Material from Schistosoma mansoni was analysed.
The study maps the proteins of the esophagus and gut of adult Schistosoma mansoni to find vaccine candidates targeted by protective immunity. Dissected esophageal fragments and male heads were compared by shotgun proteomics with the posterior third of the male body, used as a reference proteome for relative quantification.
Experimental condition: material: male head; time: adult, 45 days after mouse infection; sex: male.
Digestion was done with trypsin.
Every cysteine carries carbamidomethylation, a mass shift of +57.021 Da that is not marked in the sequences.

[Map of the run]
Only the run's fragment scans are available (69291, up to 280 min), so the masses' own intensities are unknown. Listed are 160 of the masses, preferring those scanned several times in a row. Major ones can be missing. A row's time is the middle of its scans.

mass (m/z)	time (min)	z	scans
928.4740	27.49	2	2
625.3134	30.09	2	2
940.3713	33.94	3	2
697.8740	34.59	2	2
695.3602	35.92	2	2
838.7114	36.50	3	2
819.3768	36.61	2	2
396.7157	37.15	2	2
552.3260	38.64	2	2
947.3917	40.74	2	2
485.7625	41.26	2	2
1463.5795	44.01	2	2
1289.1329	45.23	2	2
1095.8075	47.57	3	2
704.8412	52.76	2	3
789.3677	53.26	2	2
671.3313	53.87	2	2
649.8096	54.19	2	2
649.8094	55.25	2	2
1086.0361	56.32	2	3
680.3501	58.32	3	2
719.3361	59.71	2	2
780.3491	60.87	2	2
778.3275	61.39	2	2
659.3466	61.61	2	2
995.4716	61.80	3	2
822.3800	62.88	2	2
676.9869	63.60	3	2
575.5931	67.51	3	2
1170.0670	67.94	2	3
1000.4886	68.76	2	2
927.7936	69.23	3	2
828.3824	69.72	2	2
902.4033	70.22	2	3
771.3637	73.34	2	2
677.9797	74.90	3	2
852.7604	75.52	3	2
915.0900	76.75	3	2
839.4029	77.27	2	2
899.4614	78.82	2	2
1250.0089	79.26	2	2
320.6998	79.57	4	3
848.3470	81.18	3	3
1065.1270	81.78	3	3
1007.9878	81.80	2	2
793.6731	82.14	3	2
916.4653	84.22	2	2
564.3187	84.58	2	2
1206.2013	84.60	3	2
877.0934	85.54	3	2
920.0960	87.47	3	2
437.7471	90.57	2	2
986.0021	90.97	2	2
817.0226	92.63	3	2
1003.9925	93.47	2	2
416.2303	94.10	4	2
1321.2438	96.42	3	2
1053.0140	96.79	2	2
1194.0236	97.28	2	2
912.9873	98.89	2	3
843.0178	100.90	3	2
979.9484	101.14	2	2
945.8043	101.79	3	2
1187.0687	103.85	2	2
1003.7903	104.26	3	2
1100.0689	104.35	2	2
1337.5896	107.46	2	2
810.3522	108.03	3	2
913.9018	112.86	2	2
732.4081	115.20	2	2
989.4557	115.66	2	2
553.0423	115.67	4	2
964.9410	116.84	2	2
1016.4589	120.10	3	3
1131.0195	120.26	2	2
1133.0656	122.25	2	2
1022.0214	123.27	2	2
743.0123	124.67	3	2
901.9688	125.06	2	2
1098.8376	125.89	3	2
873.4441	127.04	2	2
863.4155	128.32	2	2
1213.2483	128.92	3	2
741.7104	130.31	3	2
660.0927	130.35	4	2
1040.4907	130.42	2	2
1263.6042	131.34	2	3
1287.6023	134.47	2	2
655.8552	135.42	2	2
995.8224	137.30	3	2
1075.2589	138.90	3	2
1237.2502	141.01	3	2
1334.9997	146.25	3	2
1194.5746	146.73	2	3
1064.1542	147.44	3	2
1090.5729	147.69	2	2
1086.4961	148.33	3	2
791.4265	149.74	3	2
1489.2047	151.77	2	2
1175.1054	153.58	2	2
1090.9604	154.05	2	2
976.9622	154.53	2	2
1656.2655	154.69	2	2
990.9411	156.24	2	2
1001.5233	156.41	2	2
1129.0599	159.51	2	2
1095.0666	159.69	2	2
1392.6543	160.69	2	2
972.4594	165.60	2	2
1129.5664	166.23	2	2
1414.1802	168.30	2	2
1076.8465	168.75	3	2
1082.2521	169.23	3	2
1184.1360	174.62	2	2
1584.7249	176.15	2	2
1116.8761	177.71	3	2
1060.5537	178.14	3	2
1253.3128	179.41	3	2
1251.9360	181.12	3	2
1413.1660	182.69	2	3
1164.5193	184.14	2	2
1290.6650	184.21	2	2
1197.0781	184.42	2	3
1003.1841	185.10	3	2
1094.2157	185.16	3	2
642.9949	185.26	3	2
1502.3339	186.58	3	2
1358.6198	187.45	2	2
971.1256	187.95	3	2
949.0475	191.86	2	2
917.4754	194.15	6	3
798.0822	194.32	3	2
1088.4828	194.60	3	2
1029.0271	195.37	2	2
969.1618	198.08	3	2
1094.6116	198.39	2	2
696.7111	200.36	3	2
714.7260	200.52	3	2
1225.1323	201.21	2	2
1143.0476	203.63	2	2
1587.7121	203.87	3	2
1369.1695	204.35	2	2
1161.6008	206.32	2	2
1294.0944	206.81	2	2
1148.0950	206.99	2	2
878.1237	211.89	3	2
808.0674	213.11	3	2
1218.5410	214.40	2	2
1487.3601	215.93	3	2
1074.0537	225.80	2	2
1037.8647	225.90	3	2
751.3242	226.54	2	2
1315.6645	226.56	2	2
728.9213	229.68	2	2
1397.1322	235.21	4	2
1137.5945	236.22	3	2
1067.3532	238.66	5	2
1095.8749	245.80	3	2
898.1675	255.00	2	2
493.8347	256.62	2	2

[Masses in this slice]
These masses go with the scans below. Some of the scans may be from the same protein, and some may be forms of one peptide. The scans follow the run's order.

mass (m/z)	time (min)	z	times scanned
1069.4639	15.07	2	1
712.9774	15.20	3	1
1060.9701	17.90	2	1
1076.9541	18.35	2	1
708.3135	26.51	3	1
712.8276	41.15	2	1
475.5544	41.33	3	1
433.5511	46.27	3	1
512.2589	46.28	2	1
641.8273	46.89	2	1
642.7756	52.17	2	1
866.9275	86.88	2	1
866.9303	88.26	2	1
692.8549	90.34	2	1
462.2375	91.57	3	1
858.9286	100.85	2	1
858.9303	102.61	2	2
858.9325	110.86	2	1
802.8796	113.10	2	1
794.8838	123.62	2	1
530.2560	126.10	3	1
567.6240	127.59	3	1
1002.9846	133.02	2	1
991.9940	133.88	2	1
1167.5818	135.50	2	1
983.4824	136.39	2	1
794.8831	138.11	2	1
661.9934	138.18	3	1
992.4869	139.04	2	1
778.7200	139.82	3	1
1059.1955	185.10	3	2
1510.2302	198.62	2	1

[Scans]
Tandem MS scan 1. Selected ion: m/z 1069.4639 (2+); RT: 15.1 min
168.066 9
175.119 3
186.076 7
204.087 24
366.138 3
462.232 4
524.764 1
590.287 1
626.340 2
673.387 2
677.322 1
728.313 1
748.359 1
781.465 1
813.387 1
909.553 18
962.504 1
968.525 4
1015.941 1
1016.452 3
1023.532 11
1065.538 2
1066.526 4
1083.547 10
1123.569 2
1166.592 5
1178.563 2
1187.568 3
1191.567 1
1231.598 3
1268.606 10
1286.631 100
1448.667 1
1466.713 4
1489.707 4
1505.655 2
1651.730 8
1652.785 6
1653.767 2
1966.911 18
Peak labels:
- 462.232: b4+
- 813.387: b9-CH4SO+
Candidate: VYQAGGM(ox)PGGMHEASDAGGGSGK picked at isotope +1 - 30%; or VYQAGGMPGGM(ox)HEASDAGGGSGK picked at isotope +1 - 15%
The fragments leave the site open.

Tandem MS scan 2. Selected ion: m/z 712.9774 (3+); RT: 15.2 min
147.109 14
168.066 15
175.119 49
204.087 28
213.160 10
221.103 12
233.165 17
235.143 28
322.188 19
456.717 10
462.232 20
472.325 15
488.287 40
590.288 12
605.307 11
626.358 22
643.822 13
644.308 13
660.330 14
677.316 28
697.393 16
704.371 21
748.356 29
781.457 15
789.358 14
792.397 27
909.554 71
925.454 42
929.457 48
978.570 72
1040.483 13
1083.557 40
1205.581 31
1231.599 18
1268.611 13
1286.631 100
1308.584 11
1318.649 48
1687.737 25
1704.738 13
Peak labels:
- 235.143: a2+
- 462.232: b4+
Candidate: VYQAGGMPGGM(ox)HEASDAGGGSGK - 30%; or VYQAGGM(ox)PGGMHEASDAGGGSGK - 30%
The fragments leave the site open.

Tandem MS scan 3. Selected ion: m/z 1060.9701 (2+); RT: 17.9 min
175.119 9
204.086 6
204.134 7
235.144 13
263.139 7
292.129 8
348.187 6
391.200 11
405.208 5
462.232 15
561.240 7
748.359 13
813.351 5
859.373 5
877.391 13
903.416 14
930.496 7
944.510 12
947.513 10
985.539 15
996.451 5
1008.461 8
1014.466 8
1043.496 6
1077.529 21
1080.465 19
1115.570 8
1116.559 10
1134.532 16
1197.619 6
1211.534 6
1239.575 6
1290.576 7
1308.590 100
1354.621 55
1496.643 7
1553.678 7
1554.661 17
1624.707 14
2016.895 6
Peak labels:
- 204.134: y2+
- 235.144: a2+
- 263.139: b2+
- 348.187: y4+
- 391.200: b3+
- 405.208: y5+
- 462.232: b4+
Candidate: VYQAGGMPGGMHEASDAGGGSGK - 90%

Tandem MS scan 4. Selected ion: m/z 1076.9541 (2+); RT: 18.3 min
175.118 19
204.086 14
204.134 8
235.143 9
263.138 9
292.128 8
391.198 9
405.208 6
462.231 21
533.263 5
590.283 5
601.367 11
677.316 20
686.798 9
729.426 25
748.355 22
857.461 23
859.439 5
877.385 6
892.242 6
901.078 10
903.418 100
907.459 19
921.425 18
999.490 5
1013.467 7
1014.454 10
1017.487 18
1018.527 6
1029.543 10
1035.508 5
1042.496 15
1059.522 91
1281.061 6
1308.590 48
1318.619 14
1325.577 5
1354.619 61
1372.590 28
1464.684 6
Relative to scan 3, this peptide measures about 31.97 Da heavier. Recurring here: that scan's b2+, b3+, b4+, y2+ and y5+.
Peak labels:
- 204.134: y2+
- 235.143: a2+
- 263.138: b2+
- 391.198: b3+
- 405.208: y5+
- 462.231: b4+
- 533.263: y7+
- 877.385: b9+
Candidate: VYQAGGM(ox)PGGM(ox)HEASDAGGGSGK - 90%

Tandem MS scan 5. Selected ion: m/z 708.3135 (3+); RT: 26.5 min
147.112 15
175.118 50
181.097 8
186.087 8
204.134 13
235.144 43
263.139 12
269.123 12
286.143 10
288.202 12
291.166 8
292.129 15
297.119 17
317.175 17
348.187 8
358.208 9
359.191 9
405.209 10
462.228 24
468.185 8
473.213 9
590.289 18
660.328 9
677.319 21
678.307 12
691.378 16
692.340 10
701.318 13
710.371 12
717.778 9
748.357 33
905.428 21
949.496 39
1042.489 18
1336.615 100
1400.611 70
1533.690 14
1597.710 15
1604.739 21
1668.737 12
Peak labels:
- 147.112: y1+
- 204.134: y2+
- 235.144: a2+
- 263.139: b2+
- 291.166: y3+
- 348.187: y4+
- 405.209: y5+
Candidate: VYQAGGMPGGMHEASDAGGGSGK picked at isotope +2 - 90%

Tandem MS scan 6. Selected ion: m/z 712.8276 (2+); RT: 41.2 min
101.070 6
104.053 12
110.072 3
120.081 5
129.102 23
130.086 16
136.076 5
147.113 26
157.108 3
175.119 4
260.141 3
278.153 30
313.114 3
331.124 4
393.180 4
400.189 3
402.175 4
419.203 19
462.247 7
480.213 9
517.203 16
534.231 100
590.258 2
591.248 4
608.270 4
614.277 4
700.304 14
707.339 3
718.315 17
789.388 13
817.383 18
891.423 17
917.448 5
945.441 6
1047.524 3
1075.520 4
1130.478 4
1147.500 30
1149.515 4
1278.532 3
Peak labels:
- 101.070: imm Q
- 104.053: imm M
- 120.081: imm F
- 129.102: y1-H2O+
- 130.086: y1-NH3+
- 147.113: y1+
- 260.141: y2-H2O+
- 278.153: y2+
- 313.114: internal-QSD-H2O
- 331.124: internal-QSD
- 393.180: y3+
- 400.189: b7-H2O++
- 402.175: b3-NH3+
- 419.203: b3+
- 480.213: y4+
- 517.203: b4-NH3+
- 534.231: b4+
- 590.258: y5-H2O+
- 591.248: y5-NH3+
- 608.270: y5+
- 614.277: internal-PSVQSD
- 700.304: b6-H2O+
- 707.339: y6+
- 718.315: b6+
- 789.388: a7+
- 817.383: b7+
- 891.423: y8+
- 917.448: a8+
- 945.441: b8+
- 1130.478: b10-NH3+
- 1147.500: b10+
- 1278.532: b11+
Candidate: RFDDPSVQSDMK - 99%

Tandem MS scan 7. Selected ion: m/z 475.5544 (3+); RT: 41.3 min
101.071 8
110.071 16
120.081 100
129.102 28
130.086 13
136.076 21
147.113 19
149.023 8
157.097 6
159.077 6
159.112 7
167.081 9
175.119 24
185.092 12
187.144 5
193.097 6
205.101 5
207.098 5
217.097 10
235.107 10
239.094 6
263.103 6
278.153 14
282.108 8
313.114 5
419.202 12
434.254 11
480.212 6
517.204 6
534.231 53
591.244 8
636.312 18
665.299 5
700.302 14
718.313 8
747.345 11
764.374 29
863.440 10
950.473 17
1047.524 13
The same neutral mass as scan 6, in a different charge state and at about the same time. Shared peaks include scan 6's b3+, b4+, b6+, y1+, y2+ and y4+.
Peak labels:
- 101.071: imm Q
- 120.081: imm F
- 129.102: y1-H2O+
- 130.086: y1-NH3+
- 147.113: y1+
- 157.097: internal-PS-CO
- 167.081: internal-PS-H2O
- 185.092: internal-PS
- 235.107: internal-FD-CO
- 263.103: internal-FD
- 278.153: y2+
- 419.202: b3+
- 480.212: y4+
- 517.204: b4-NH3+
- 534.231: b4+
- 591.244: y5-NH3+
- 700.302: b6-H2O+
- 718.313: b6+
Candidate: RFDDPSVQSDMK - 99%

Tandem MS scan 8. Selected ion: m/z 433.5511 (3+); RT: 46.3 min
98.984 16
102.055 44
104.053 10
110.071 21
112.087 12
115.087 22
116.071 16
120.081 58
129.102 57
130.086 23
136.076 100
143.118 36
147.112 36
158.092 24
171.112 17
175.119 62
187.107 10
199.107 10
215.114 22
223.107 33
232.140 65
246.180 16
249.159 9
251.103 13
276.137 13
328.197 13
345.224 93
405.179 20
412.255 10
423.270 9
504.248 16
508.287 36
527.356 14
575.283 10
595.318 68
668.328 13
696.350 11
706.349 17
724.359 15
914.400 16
Peak labels:
- 102.055: imm E
- 104.053: imm M
- 112.087: imm R-NH3
- 136.076: imm Y
- 143.118: internal-VA-CO
- 158.092: y1-NH3+
- 171.112: internal-VA
- 175.119: y1+
- 215.114: y2-NH3+
- 223.107: internal-SY-CO
- 232.140: y2+
- 251.103: internal-SY
- 276.137: b2+
- 328.197: y3-NH3+
- 345.224: y3+
- 405.179: b3+
- 504.248: b4+
- 508.287: y4+
- 575.283: b5+
- 595.318: y5+
- 706.349: y6-H2O+
- 724.359: y6+
Candidate: M(ox)KEVAESYLGR - 99%

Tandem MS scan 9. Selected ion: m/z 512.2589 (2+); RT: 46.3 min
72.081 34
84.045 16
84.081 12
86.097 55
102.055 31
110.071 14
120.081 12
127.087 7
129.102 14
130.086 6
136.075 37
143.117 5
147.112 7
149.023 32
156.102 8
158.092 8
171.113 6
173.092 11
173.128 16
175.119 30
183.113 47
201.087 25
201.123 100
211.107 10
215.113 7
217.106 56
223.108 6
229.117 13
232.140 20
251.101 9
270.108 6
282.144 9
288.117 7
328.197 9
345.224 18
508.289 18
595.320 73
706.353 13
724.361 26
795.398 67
Compared with scan 8, this peptide measures about 275.13 Da lighter. The peaks in common include scan 8's y1+, y2+, y3+, y4+, y5+ and y6+. Moved by the same mass: scan 8's b4+ to 229.117 (b2+ here).
Peak labels:
- 72.081: imm V
- 84.045: imm E-H2O
- 86.097: imm L/I
- 102.055: a1+
- 136.075: imm Y
- 143.117: internal-VA-CO
- 158.092: y1-NH3+
- 171.113: internal-VA
- 173.092: internal-AE-CO
- 175.119: y1+
- 201.087: internal-AE
- 201.123: a2+
- 211.107: b2-H2O+
- 215.113: y2-NH3+
- 223.108: internal-SY-CO
- 229.117: b2+
- 232.140: y2+
- 251.101: internal-SY
- 270.108: internal-AES-H2O
- 282.144: b3-H2O+
- 288.117: internal-AES
- 328.197: y3-NH3+
- 345.224: y3+
- 508.289: y4+
- 595.320: y5+
- 706.353: y6-H2O+
- 724.361: y6+
- 795.398: y7+
Candidate: EVAESYLGR - 99%

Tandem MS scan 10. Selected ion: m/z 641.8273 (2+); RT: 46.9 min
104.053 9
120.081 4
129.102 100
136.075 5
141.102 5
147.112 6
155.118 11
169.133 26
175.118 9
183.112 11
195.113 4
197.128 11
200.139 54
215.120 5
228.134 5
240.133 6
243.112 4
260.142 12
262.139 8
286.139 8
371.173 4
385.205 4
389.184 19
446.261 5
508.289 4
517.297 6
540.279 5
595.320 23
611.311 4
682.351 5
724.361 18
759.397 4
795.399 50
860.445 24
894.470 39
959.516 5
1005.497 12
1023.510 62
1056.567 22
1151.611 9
Relative to scan 8, the neutral mass is about 15.99 Da lighter. Shared peaks include that scan's y1+, y4+, y5+ and y6+. Moved by the same mass: that scan's b2+ to 260.142, b3+ to 389.184.
Peak labels:
- 104.053: imm M
- 136.075: imm Y
- 175.118: y1+
- 243.112: b2-NH3+
- 260.142: b2+
- 371.173: b3-H2O+
- 389.184: b3+
- 508.289: y4+
- 595.320: y5+
- 724.361: y6+
- 795.399: y7+
- 894.470: y8+
- 1005.497: y9-H2O+
- 1023.510: y9+
- 1151.611: y10+
Candidate: MKEVAESYLGR - 99%

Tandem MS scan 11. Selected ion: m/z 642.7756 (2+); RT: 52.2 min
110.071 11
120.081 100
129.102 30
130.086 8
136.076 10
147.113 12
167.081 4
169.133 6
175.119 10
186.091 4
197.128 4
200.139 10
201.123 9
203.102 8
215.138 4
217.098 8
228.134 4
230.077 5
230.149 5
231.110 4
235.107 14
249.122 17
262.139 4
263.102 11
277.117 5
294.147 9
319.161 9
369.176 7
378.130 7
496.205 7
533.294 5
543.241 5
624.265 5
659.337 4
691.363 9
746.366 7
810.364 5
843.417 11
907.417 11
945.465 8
Peak labels:
- 120.081: imm F
- 129.102: y1-H2O+
- 130.086: y1-NH3+
- 147.113: y1+
- 200.139: internal-VQ-CO
- 228.134: internal-VQ
- 230.149: y2-CH4SO+
- 235.107: a2+
- 263.102: b2+
- 277.117: y2-NH3+
- 294.147: y2+
- 378.130: b3+
- 496.205: y4+
- 624.265: y5+
- 659.337: y6-CH4SO+
- 746.366: y7-CH4SO+
- 810.364: y7+
- 843.417: y8-CH4SO+
- 907.417: y8+
Candidate: FDDPSVQSDM(ox)K - 99%

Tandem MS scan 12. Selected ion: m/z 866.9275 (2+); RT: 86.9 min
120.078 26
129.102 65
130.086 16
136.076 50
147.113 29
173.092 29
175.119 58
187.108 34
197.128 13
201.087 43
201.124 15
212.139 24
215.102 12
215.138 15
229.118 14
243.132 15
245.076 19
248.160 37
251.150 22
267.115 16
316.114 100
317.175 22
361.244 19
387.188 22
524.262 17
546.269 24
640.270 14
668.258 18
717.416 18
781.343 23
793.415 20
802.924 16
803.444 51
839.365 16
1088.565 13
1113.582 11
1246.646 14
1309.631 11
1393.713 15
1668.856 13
Peak labels:
- 120.078: imm F
- 129.102: y1-H2O+
- 130.086: y1-NH3+
- 147.113: y1+
- 212.139: b2-CH4SO+
- 248.160: y2+
- 361.244: y3+
- 717.416: y7-CH4SO+
- 839.365: b7+
- 1246.646: y12-CH4SO+
- 1393.713: y13-CH4SO+
Candidate: KM(ox)FSAEEISSM(ox)VLTK - 90%

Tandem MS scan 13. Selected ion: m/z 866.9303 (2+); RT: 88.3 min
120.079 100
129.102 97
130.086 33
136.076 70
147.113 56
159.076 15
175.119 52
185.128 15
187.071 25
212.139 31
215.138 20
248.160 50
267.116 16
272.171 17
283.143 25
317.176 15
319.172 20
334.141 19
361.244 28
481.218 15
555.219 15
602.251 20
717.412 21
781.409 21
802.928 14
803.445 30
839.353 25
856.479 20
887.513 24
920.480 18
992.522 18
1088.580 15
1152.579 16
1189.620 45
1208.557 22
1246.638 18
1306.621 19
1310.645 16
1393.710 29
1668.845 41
Same precursor as scan 12. Recurring here: that scan's b7+, y1+, y2+ and y3+.
Peak labels:
- 120.079: imm F
- 129.102: y1-H2O+
- 130.086: y1-NH3+
- 147.113: y1+
- 212.139: b2-CH4SO+
- 248.160: y2+
- 334.141: internal-SM(ox)V
- 361.244: y3+
- 717.412: y7-CH4SO+
- 781.409: y7+
- 839.353: b7+
- 1088.580: y10-CH4SO+
- 1152.579: y10+
- 1310.645: y12+
- 1393.710: y13-CH4SO+
Candidate: KM(ox)FSAEEISSM(ox)VLTK - 99%

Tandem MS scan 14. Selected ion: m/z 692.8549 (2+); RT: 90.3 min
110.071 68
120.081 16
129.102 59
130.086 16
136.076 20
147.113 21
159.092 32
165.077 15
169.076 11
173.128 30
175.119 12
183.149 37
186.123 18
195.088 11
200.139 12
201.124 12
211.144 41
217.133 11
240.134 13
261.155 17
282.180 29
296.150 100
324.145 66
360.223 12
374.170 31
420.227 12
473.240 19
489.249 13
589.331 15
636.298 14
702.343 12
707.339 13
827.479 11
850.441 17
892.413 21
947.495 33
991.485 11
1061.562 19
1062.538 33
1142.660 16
Peak labels:
- 110.071: imm H
- 120.081: imm F
- 129.102: y1-H2O+
- 130.086: y1-NH3+
- 147.113: y1+
- 159.092: imm W
- 173.128: internal-VT-CO
- 186.123: y2-H2O+
- 201.124: internal-VT
- 261.155: y3+
- 296.150: a2+
- 324.145: b2+
- 360.223: y4+
- 374.170: internal-PFE
- 473.240: internal-PFEV
- 589.331: y6+
- 702.343: internal-PFEVTQ
- 1061.562: y10+
Candidate: HWPFEVTQVGGK - 90%
Probable co-eluting peptide: LPLAVNAASECLK (2+), giving b2+ 211.144, y3+ 420.227, y5+ 636.298, y6+ 707.339, y8+ 892.413, y9+ 991.485

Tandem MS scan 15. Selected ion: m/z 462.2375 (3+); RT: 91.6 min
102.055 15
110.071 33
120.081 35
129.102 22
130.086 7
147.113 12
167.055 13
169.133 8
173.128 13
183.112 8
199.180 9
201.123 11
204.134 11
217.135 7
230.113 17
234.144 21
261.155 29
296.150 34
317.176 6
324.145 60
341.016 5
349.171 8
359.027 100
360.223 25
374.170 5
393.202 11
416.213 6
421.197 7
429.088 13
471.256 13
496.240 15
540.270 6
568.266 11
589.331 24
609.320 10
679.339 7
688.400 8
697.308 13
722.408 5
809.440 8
Same neutral mass as scan 14, at another charge. Recurring here: scan 14's b2+, y1+, y3+, y4+ and y6+.
Peak labels:
- 102.055: imm E
- 110.071: imm H
- 120.081: imm F
- 129.102: y1-H2O+
- 130.086: y1-NH3+
- 147.113: y1+
- 173.128: internal-VT-CO
- 183.112: internal-VT-H2O
- 201.123: internal-VT
- 204.134: y2+
- 230.113: internal-TQ
- 261.155: y3+
- 296.150: a2+
- 324.145: b2+
- 360.223: y4+
- 374.170: internal-PFE
- 393.202: a3+
- 421.197: b3+
- 471.256: y5-NH3+
- 540.270: a4+
- 568.266: b4+
- 589.331: y6+
- 688.400: y7+
- 697.308: b5+
Candidate: HWPFEVTQVGGK - 99%

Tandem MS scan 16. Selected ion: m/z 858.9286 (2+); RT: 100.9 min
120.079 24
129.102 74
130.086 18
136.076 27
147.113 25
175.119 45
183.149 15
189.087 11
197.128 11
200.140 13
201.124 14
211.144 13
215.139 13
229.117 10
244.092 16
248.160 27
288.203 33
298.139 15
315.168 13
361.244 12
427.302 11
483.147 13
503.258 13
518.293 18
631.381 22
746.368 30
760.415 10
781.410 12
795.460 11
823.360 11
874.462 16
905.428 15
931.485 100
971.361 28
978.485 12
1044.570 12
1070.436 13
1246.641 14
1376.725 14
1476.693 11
Compared with scan 12, the neutral mass is about 16.00 Da lighter. Recurring here: scan 12's y1+, y2+ and y3+. Moved by the same mass: that scan's b7+ to 823.360.
Peak labels:
- 120.079: imm F
- 129.102: y1-H2O+
- 130.086: y1-NH3+
- 147.113: y1+
- 248.160: y2+
- 361.244: y3+
- 781.410: y7+
- 823.360: b7+
Candidate: KMFSAEEISSM(ox)VLTK - 90%
Probable co-eluting peptide: STSNVHDDDVSEENIGNEITEIR (3+), giving y1+ 175.119, b2+ 189.087, y2+ 288.203, y4+ 518.293, y6+ 760.415, y7+ 874.462, y8+ 931.485, y9+ 1044.570, b10+ 1070.436

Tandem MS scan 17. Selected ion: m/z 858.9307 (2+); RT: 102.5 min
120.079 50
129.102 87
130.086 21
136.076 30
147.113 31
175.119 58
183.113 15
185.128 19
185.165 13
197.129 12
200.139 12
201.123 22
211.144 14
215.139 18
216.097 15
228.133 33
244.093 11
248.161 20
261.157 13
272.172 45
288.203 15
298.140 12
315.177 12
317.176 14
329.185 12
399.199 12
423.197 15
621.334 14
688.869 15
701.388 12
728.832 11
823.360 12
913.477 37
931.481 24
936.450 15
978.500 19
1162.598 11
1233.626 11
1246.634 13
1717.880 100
Same precursor as scan 16, but 2 min later. Shared peaks include that scan's b7+, y1+ and y2+.
Peak labels:
- 120.079: imm F
- 129.102: y1-H2O+
- 130.086: y1-NH3+
- 147.113: y1+
- 248.161: y2+
- 823.360: b7+
- 936.450: b8+
Candidate: KMFSAEEISSM(ox)VLTK - 90%

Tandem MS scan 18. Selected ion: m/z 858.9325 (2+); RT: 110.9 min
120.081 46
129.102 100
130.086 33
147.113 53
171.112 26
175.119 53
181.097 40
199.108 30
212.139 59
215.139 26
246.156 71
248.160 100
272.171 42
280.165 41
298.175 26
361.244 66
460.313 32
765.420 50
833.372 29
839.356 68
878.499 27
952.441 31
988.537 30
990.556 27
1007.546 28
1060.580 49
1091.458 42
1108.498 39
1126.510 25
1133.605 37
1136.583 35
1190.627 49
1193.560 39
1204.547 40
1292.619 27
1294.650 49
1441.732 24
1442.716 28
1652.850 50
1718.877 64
Same precursor as scan 16, but 10 min later. A modification may sit on another residue here, which would move the fragments between the two sites. Shared peaks include scan 16's y1+, y2+ and y3+.
Peak labels:
- 120.081: imm F
- 129.102: y1-H2O+
- 130.086: y1-NH3+
- 147.113: y1+
- 212.139: b2-CH4SO+
- 215.139: internal-LT
- 248.160: y2+
- 361.244: y3+
- 460.313: y4+
- 765.420: y7+
- 839.356: b7+
- 878.499: y8+
- 952.441: b8+
- 1007.546: y9+
- 1108.498: b10-H2O+
- 1126.510: b10+
- 1136.583: y10+
- 1292.619: b12-CH4SO+
- 1294.650: y12+
- 1441.732: y13+
Candidate: KM(ox)FSAEEISSMVLTK - 99%

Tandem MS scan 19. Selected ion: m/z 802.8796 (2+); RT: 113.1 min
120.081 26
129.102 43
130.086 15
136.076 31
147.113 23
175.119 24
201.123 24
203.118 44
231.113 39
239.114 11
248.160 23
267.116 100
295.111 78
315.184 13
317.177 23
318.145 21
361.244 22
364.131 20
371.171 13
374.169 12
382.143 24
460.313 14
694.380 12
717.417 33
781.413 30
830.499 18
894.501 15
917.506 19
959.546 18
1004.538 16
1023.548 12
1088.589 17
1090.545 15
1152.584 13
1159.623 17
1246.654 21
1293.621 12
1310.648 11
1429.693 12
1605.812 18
Compared with scan 16, this peptide measures about 112.10 Da lighter. The peaks in common include that scan's y1+, y2+, y3+ and y7+.
Peak labels:
- 120.081: imm F
- 129.102: y1-H2O+
- 130.086: y1-NH3+
- 147.113: y1+
- 201.123: internal-IS
- 231.113: b2-CH4SO+
- 248.160: y2+
- 267.116: a2+
- 295.111: b2+
- 318.145: b3-CH4SO+
- 361.244: y3+
- 364.131: b3-H2O+
- 382.143: b3+
- 460.313: y4+
- 694.380: y6+
- 717.417: y7-CH4SO+
- 781.413: y7+
- 830.499: y8-CH4SO+
- 894.501: y8+
- 959.546: y9-CH4SO+
- 1023.548: y9+
- 1088.589: y10-CH4SO+
- 1152.584: y10+
- 1159.623: y11-CH4SO+
- 1246.654: y12-CH4SO+
- 1293.621: y12-NH3+
- 1310.648: y12+
Candidate: M(ox)FSAEEISSM(ox)VLTK - 99%

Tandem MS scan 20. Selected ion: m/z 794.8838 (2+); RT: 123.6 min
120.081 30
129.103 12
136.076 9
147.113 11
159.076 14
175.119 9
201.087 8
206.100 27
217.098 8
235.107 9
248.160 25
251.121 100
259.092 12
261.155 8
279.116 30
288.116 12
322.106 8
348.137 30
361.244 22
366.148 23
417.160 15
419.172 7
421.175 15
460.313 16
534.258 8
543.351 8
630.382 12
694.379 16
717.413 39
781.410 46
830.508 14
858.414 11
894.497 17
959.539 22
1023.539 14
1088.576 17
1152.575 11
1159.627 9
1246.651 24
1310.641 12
Relative to scan 19, the neutral mass is about 15.99 Da lighter. Shared peaks include that scan's y3+, y4+, y6+, y7+, y8+, y9+, y10+ and y12+. Shifted by that mass: that scan's b2+ to 279.116, b3+ to 366.148.
Peak labels:
- 120.081: imm F
- 129.103: y1-H2O+
- 147.113: y1+
- 159.076: internal-SA
- 201.087: internal-AE
- 217.098: internal-FS-H2O
- 235.107: internal-FS
- 248.160: y2+
- 251.121: a2+
- 259.092: internal-EE
- 279.116: b2+
- 288.116: internal-SAE
- 322.106: internal-SSM(ox)
- 348.137: b3-H2O+
- 361.244: y3+
- 366.148: b3+
- 417.160: internal-SAEE
- 419.172: b4-H2O+
- 421.175: internal-SSM(ox)V
- 460.313: y4+
- 543.351: y5-CH4SO+
- 630.382: y6-CH4SO+
- 694.379: y6+
- 717.413: y7-CH4SO+
- 781.410: y7+
- 894.497: y8+
- 959.539: y9-CH4SO+
- 1023.539: y9+
- 1088.576: y10-CH4SO+
- 1152.575: y10+
- 1246.651: y12-CH4SO+
- 1310.641: y12+
Candidate: MFSAEEISSM(ox)VLTK - 99%

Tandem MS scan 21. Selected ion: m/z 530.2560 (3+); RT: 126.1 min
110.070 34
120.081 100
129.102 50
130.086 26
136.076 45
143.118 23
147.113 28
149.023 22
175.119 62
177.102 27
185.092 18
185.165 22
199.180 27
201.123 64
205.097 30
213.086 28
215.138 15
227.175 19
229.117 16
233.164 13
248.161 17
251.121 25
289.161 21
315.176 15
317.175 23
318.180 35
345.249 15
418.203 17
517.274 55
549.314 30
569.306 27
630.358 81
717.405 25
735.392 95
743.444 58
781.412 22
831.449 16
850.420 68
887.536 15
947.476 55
Same neutral mass as scan 20, in a different charge state, but 2 min later. Recurring here: that scan's y1+, y2+ and y7+.
Peak labels:
- 120.081: imm F
- 129.102: y1-H2O+
- 130.086: y1-NH3+
- 147.113: y1+
- 248.161: y2+
- 251.121: a2+
- 781.412: y7+
Candidate: MFSAEEISSM(ox)VLTK - 60%

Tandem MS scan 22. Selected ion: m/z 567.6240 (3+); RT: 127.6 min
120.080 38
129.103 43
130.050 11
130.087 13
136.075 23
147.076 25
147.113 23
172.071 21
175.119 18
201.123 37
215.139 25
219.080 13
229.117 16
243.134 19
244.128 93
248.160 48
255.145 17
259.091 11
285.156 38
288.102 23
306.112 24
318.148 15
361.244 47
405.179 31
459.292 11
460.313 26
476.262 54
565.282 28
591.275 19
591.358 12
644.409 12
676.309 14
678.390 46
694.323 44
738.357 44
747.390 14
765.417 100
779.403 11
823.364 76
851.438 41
Relative to scan 16, the neutral mass is about 15.99 Da lighter. Shared peaks include scan 16's b7+, y1+, y2+ and y3+. Shifted by that mass: that scan's y7+ to 765.417.
Peak labels:
- 120.080: imm F
- 129.103: y1-H2O+
- 130.087: y1-NH3+
- 147.113: y1+
- 201.123: internal-IS
- 215.139: internal-LT
- 219.080: internal-SM
- 243.134: internal-EI
- 248.160: y2+
- 259.091: internal-EE
- 288.102: internal-SSM-H2O
- 306.112: internal-SSM
- 318.148: internal-SMV
- 361.244: y3+
- 405.179: internal-SSMV
- 460.313: y4+
- 565.282: b5+
- 591.358: y5+
- 676.309: b6-H2O+
- 678.390: y6+
- 694.323: b6+
- 765.417: y7+
- 823.364: b7+
Candidate: KMFSAEEISSMVLTK - 99%

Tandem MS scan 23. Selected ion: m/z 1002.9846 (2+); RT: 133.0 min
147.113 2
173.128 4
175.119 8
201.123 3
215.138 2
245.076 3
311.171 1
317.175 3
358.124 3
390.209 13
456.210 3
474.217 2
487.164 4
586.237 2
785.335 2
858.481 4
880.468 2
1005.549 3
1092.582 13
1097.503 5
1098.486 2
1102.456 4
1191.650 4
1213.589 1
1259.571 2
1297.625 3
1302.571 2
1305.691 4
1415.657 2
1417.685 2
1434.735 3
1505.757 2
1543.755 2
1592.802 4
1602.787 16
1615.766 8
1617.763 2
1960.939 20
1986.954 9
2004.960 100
Peak labels: no ion series assigned
Candidate: no confident match

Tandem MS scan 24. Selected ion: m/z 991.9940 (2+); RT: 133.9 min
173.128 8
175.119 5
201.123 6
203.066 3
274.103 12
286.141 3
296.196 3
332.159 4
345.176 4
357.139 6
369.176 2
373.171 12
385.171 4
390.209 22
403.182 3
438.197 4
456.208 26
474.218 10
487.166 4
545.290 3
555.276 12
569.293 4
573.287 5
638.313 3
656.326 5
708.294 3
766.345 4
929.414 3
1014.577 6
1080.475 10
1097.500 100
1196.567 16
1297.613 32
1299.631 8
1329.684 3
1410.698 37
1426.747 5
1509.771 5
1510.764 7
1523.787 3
Peak labels:
- 173.128: a2+
- 175.119: y1+
- 201.123: b2+
- 203.066: internal-SD
- 274.103: internal-SDA
- 286.141: internal-DAV
- 332.159: internal-PAY
- 373.171: internal-VSDA
- 385.171: b4-H2O+
- 390.209: y3+
- 403.182: b4+
- 456.208: b5-H2O+
- 474.218: b5+
- 545.290: a6+
- 555.276: b6-H2O+
- 573.287: b6+
- 708.294: internal-PAYFND
- 766.345: y6+
- 929.414: y7+
- 1080.475: y9-NH3+
- 1097.500: y9+
- 1196.567: y10+
- 1297.613: y11+
- 1410.698: y12+
- 1509.771: y13+
- 1510.764: y13+ M+1
Candidate: TVSDAVITVPAYFNDSQR - 99%

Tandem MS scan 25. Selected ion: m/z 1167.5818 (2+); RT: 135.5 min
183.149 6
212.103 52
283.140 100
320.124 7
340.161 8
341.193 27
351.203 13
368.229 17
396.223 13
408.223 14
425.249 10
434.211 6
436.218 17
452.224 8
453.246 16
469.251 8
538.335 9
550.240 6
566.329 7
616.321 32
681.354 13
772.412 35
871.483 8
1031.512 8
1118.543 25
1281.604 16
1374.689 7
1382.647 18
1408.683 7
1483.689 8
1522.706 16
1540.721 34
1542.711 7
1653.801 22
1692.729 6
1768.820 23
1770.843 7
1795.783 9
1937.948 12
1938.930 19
Peak labels:
- 212.103: b2+
- 283.140: b3+
- 341.193: y3+
- 368.229: a4+
- 396.223: b4+
- 425.249: a5+
- 436.218: b5-NH3+
- 452.224: y4-NH3+
- 453.246: b5+
- 469.251: y4+
- 538.335: a6+
- 566.329: b6+
- 616.321: y5+
- 681.354: b7+
- 772.412: y7+
- 871.483: y8+
- 1031.512: y9+
- 1118.543: y10+
- 1281.604: y11+
- 1382.647: y12+
- 1483.689: y13+
- 1522.706: y14-H2O+
- 1540.721: y14+
- 1653.801: y15+
- 1768.820: y16+
- 1938.930: y18+
Candidate: PNAIGIDLGTTYSCVGVFQHGK - 99%

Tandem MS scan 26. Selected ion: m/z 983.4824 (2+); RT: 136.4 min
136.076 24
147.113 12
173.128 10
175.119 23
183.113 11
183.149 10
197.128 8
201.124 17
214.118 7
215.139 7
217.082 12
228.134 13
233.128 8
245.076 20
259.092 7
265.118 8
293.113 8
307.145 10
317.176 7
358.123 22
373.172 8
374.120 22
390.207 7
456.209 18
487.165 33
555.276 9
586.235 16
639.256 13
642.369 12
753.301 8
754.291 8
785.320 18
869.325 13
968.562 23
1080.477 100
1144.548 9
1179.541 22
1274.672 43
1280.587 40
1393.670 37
Peak labels:
- 136.076: imm Y
- 173.128: a2+
- 175.119: y1+
- 183.113: b2-H2O+
- 197.128: internal-VP
- 201.124: b2+
- 215.139: internal-IT
- 373.172: internal-VSDA
- 390.207: y3+
- 456.209: b5-H2O+
- 555.276: b6-H2O+
- 1080.477: y9+
- 1179.541: y10+
- 1280.587: y11+
- 1393.670: y12+
Candidate: TVSDAVITVPAYFN(-nh3)DSQR - 35%

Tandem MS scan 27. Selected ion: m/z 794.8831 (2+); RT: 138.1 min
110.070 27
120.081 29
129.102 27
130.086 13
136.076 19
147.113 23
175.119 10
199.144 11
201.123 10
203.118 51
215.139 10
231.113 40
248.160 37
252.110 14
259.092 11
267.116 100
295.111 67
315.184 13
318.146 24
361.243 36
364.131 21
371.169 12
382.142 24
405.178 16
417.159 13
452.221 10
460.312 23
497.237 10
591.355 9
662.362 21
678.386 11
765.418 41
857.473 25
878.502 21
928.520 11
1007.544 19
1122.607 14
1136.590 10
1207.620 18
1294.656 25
Same precursor as scan 20, but 14 min later. A modification may sit on another residue here, which would move the fragments between the two sites. Recurring here: scan 20's y1+, y2+, y3+ and y4+.
Peak labels:
- 120.081: imm F
- 129.102: y1-H2O+
- 130.086: y1-NH3+
- 147.113: y1+
- 201.123: internal-IS
- 215.139: internal-LT
- 231.113: b2-CH4SO+
- 248.160: y2+
- 259.092: internal-EE
- 267.116: a2+
- 295.111: b2+
- 318.146: b3-CH4SO+
- 361.243: y3+
- 364.131: b3-H2O+
- 382.142: b3+
- 405.178: internal-SSMV
- 417.159: internal-SAEE
- 460.312: y4+
- 591.355: y5+
- 678.386: y6+
- 765.418: y7+
- 878.502: y8+
- 1007.544: y9+
- 1136.590: y10+
- 1207.620: y11+
- 1294.656: y12+
Candidate: M(ox)FSAEEISSMVLTK - 99%

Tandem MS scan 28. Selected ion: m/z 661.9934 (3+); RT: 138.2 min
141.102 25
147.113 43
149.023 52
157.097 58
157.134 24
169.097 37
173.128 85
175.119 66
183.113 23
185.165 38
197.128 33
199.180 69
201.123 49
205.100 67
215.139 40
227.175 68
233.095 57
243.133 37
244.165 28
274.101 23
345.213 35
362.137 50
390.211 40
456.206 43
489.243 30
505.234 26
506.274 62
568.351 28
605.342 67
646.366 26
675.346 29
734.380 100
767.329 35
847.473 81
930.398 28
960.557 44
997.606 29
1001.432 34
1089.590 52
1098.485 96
Relative to scan 24, this peptide measures about 0.98 Da heavier. Shared peaks include that scan's b2+, y1+ and y3+. Shifted by that mass: scan 24's y6+ to 767.329, y7+ to 930.398, y9+ to 1098.485.
Peak labels:
- 173.128: a2+
- 175.119: y1+
- 183.113: b2-H2O+
- 201.123: b2+
- 274.101: internal-SDA
- 390.211: y3+
- 456.206: b5-H2O+
- 505.234: y4+
- 767.329: y6+
- 930.398: y7+
- 1001.432: y8+
- 1098.485: y9+
Candidate: TVSDAVITVPAYFN(deam)DSQR - 85%

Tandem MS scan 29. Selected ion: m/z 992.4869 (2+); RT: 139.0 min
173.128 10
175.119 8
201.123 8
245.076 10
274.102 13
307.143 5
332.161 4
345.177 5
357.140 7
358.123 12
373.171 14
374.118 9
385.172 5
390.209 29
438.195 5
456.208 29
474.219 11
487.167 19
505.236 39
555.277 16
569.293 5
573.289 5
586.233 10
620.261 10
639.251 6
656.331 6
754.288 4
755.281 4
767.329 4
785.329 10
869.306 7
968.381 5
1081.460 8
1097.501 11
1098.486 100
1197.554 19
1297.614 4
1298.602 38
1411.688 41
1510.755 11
Same neutral mass as scan 28, at another charge. Shared peaks include scan 28's b2+, y1+, y3+, y4+, y6+ and y9+.
Peak labels:
- 173.128: a2+
- 175.119: y1+
- 201.123: b2+
- 274.102: internal-SDA
- 332.161: internal-PAY
- 373.171: internal-VSDA
- 385.172: b4-H2O+
- 390.209: y3+
- 456.208: b5-H2O+
- 474.219: b5+
- 505.236: y4+
- 555.277: b6-H2O+
- 573.289: b6+
- 620.261: y5+
- 767.329: y6+
- 1081.460: y9-NH3+
- 1098.486: y9+
- 1197.554: y10+
- 1298.602: y11+
- 1411.688: y12+
- 1510.755: y13+
Candidate: TVSDAVITVPAYFN(deam)DSQR - 99%

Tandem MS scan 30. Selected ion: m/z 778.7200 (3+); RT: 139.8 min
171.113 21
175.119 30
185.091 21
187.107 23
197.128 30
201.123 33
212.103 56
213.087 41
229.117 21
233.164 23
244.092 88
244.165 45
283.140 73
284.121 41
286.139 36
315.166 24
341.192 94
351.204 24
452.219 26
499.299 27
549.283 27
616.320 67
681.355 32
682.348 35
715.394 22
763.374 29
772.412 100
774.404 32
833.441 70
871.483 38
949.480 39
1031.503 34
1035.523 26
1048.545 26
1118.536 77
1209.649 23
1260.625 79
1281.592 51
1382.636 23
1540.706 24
The same neutral mass as scan 25, at another charge, but 4 min later. Shared peaks include scan 25's y5+, y7+, y8+, y9+, y10+, y11+, y12+ and y14+.
Peak labels:
- 171.113: internal-IG
- 187.107: y2-NH3+
- 201.123: internal-ID-CO
- 212.103: b2+
- 229.117: internal-ID
- 283.140: b3+
- 286.139: internal-GID
- 341.192: y3+
- 452.219: y4-NH3+
- 616.320: y5+
- 681.355: b7+
- 715.394: y6+
- 772.412: y7+
- 833.441: b9-H2O+
- 871.483: y8+
- 1031.503: y9+
- 1118.536: y10+
- 1281.592: y11+
- 1382.636: y12+
- 1540.706: y14+
Candidate: PNAIGIDLGTTYSCVGVFQHGK - 99%

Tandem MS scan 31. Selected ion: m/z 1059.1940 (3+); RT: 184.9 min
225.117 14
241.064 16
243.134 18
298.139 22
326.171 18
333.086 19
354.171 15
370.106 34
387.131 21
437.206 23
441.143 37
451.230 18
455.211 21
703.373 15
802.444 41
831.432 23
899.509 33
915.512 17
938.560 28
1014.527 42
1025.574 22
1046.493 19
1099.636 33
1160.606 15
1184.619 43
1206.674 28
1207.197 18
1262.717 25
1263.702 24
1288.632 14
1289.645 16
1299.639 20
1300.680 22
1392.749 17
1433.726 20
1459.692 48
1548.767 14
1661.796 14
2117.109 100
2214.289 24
Peak labels:
- 333.086: internal-CDG
- 703.373: b7+
- 831.432: b8+
- 899.509: y7+
- 1014.527: y8+
- 1184.619: y10+
- 1288.632: b12+
- 1289.645: b12+ M+1
- 1299.639: y11+
- 1459.692: y12+
Candidate: RTLSSSAQTNLEIDSLCDGIDFYTVITR - 90%

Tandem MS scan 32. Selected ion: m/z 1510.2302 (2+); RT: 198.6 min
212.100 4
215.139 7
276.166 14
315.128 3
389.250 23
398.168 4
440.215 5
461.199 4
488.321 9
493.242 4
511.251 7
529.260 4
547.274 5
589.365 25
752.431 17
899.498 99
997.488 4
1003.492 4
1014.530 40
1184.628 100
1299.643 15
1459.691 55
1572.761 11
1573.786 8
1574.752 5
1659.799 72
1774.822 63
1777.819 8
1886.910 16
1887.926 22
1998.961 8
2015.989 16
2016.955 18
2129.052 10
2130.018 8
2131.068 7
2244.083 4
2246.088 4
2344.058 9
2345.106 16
Relative to scan 31, this peptide measures about 156.11 Da lighter. The peaks in common include scan 31's y7+, y8+, y10+, y11+ and y12+.
Peak labels:
- 215.139: b2+
- 276.166: y2+
- 389.250: y3+
- 488.321: y4+
- 511.251: internal-FYTV
- 529.260: b6-H2O+
- 547.274: b6+
- 589.365: y5+
- 752.431: y6+
- 899.498: y7+
- 997.488: y8-NH3+
- 1003.492: b10+
- 1014.530: y8+
- 1184.628: y10+
- 1299.643: y11+
- 1459.691: y12+
- 1572.761: y13+
- 1659.799: y14+
- 1774.822: y15+
- 1887.926: y16+
- 1998.961: y17-H2O+
- 2016.955: y17+
- 2130.018: y18+
- 2244.083: y19+
- 2345.106: y20+
Candidate: TLSSSAQTNLEIDSLCDGIDFYTVITR - 99%

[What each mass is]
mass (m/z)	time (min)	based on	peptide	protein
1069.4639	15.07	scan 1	VYQAGGM(ox)PGGMHEASDAGGGSGK picked at isotope +1 (only a guess)	a variant or close relative of Heat shock 70 kDa protein homolog (P08418), if the peptide is right
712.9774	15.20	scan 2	VYQAGGMPGGM(ox)HEASDAGGGSGK (only a guess)	a variant or close relative of Heat shock 70 kDa protein homolog (P08418), if the peptide is right
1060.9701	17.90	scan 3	VYQAGGMPGGMHEASDAGGGSGK	a variant or close relative of Heat shock 70 kDa protein homolog (P08418)
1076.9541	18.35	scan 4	VYQAGGM(ox)PGGM(ox)HEASDAGGGSGK	a variant or close relative of Heat shock 70 kDa protein homolog (P08418)
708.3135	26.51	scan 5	VYQAGGMPGGMHEASDAGGGSGK picked at isotope +2	a variant or close relative of Heat shock 70 kDa protein homolog (P08418)
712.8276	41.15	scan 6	RFDDPSVQSDMK	Heat shock 70 kDa protein homolog (P08418)
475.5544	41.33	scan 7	RFDDPSVQSDMK	Heat shock 70 kDa protein homolog (P08418)
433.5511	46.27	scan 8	M(ox)KEVAESYLGR	Heat shock 70 kDa protein homolog (P08418)
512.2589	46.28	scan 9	EVAESYLGR	Heat shock 70 kDa protein homolog (P08418)
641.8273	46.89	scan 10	MKEVAESYLGR	Heat shock 70 kDa protein homolog (P08418)
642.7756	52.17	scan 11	FDDPSVQSDM(ox)K	Heat shock 70 kDa protein homolog (P08418)
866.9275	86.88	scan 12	KM(ox)FSAEEISSM(ox)VLTK	Heat shock 70 kDa protein homolog (P08418)
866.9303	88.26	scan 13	KM(ox)FSAEEISSM(ox)VLTK	Heat shock 70 kDa protein homolog (P08418)
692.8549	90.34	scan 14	HWPFEVTQVGGK	Heat shock 70 kDa protein homolog (P08418)
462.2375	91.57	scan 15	HWPFEVTQVGGK	Heat shock 70 kDa protein homolog (P08418)
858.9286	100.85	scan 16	KMFSAEEISSM(ox)VLTK	Heat shock 70 kDa protein homolog (P08418)
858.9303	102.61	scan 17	KMFSAEEISSM(ox)VLTK	Heat shock 70 kDa protein homolog (P08418)
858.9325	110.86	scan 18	KM(ox)FSAEEISSMVLTK	Heat shock 70 kDa protein homolog (P08418)
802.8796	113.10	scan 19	M(ox)FSAEEISSM(ox)VLTK	Heat shock 70 kDa protein homolog (P08418)
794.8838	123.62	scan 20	MFSAEEISSM(ox)VLTK	Heat shock 70 kDa protein homolog (P08418)
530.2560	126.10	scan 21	MFSAEEISSM(ox)VLTK (uncertain)	Heat shock 70 kDa protein homolog (P08418), if the peptide is right
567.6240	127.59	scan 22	KMFSAEEISSMVLTK	Heat shock 70 kDa protein homolog (P08418)
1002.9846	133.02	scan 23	unknown	-
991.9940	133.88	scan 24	TVSDAVITVPAYFNDSQR	Heat shock 70 kDa protein homolog (P08418)
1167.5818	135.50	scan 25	PNAIGIDLGTTYSCVGVFQHGK	Heat shock 70 kDa protein homolog (P08418)
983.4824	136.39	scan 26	TVSDAVITVPAYFN(-nh3)DSQR (only a guess)	Heat shock 70 kDa protein homolog (P08418), if the peptide is right
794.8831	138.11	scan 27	M(ox)FSAEEISSMVLTK	Heat shock 70 kDa protein homolog (P08418)
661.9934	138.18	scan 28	TVSDAVITVPAYFN(deam)DSQR	Heat shock 70 kDa protein homolog (P08418)
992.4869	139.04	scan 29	TVSDAVITVPAYFN(deam)DSQR	Heat shock 70 kDa protein homolog (P08418)
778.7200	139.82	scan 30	PNAIGIDLGTTYSCVGVFQHGK	Heat shock 70 kDa protein homolog (P08418)
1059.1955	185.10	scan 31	RTLSSSAQTNLEIDSLCDGIDFYTVITR	a variant or close relative of Heat shock 70 kDa protein homolog (P08418)
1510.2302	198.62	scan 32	TLSSSAQTNLEIDSLCDGIDFYTVITR	a variant or close relative of Heat shock 70 kDa protein homolog (P08418)

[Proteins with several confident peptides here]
- Scans 3, 4, 5, 6, 7, 8, 9, 10, 11, 12, 13, 14, 15, 16, 17, 18, 19, 20, 22, 24, 25, 27, 28, 29, 30, 31 and 32: 12 peptides of Heat shock 70 kDa protein homolog (P08418) or of its close relatives. Scans 1, 2, 21 and 26 may belong here too.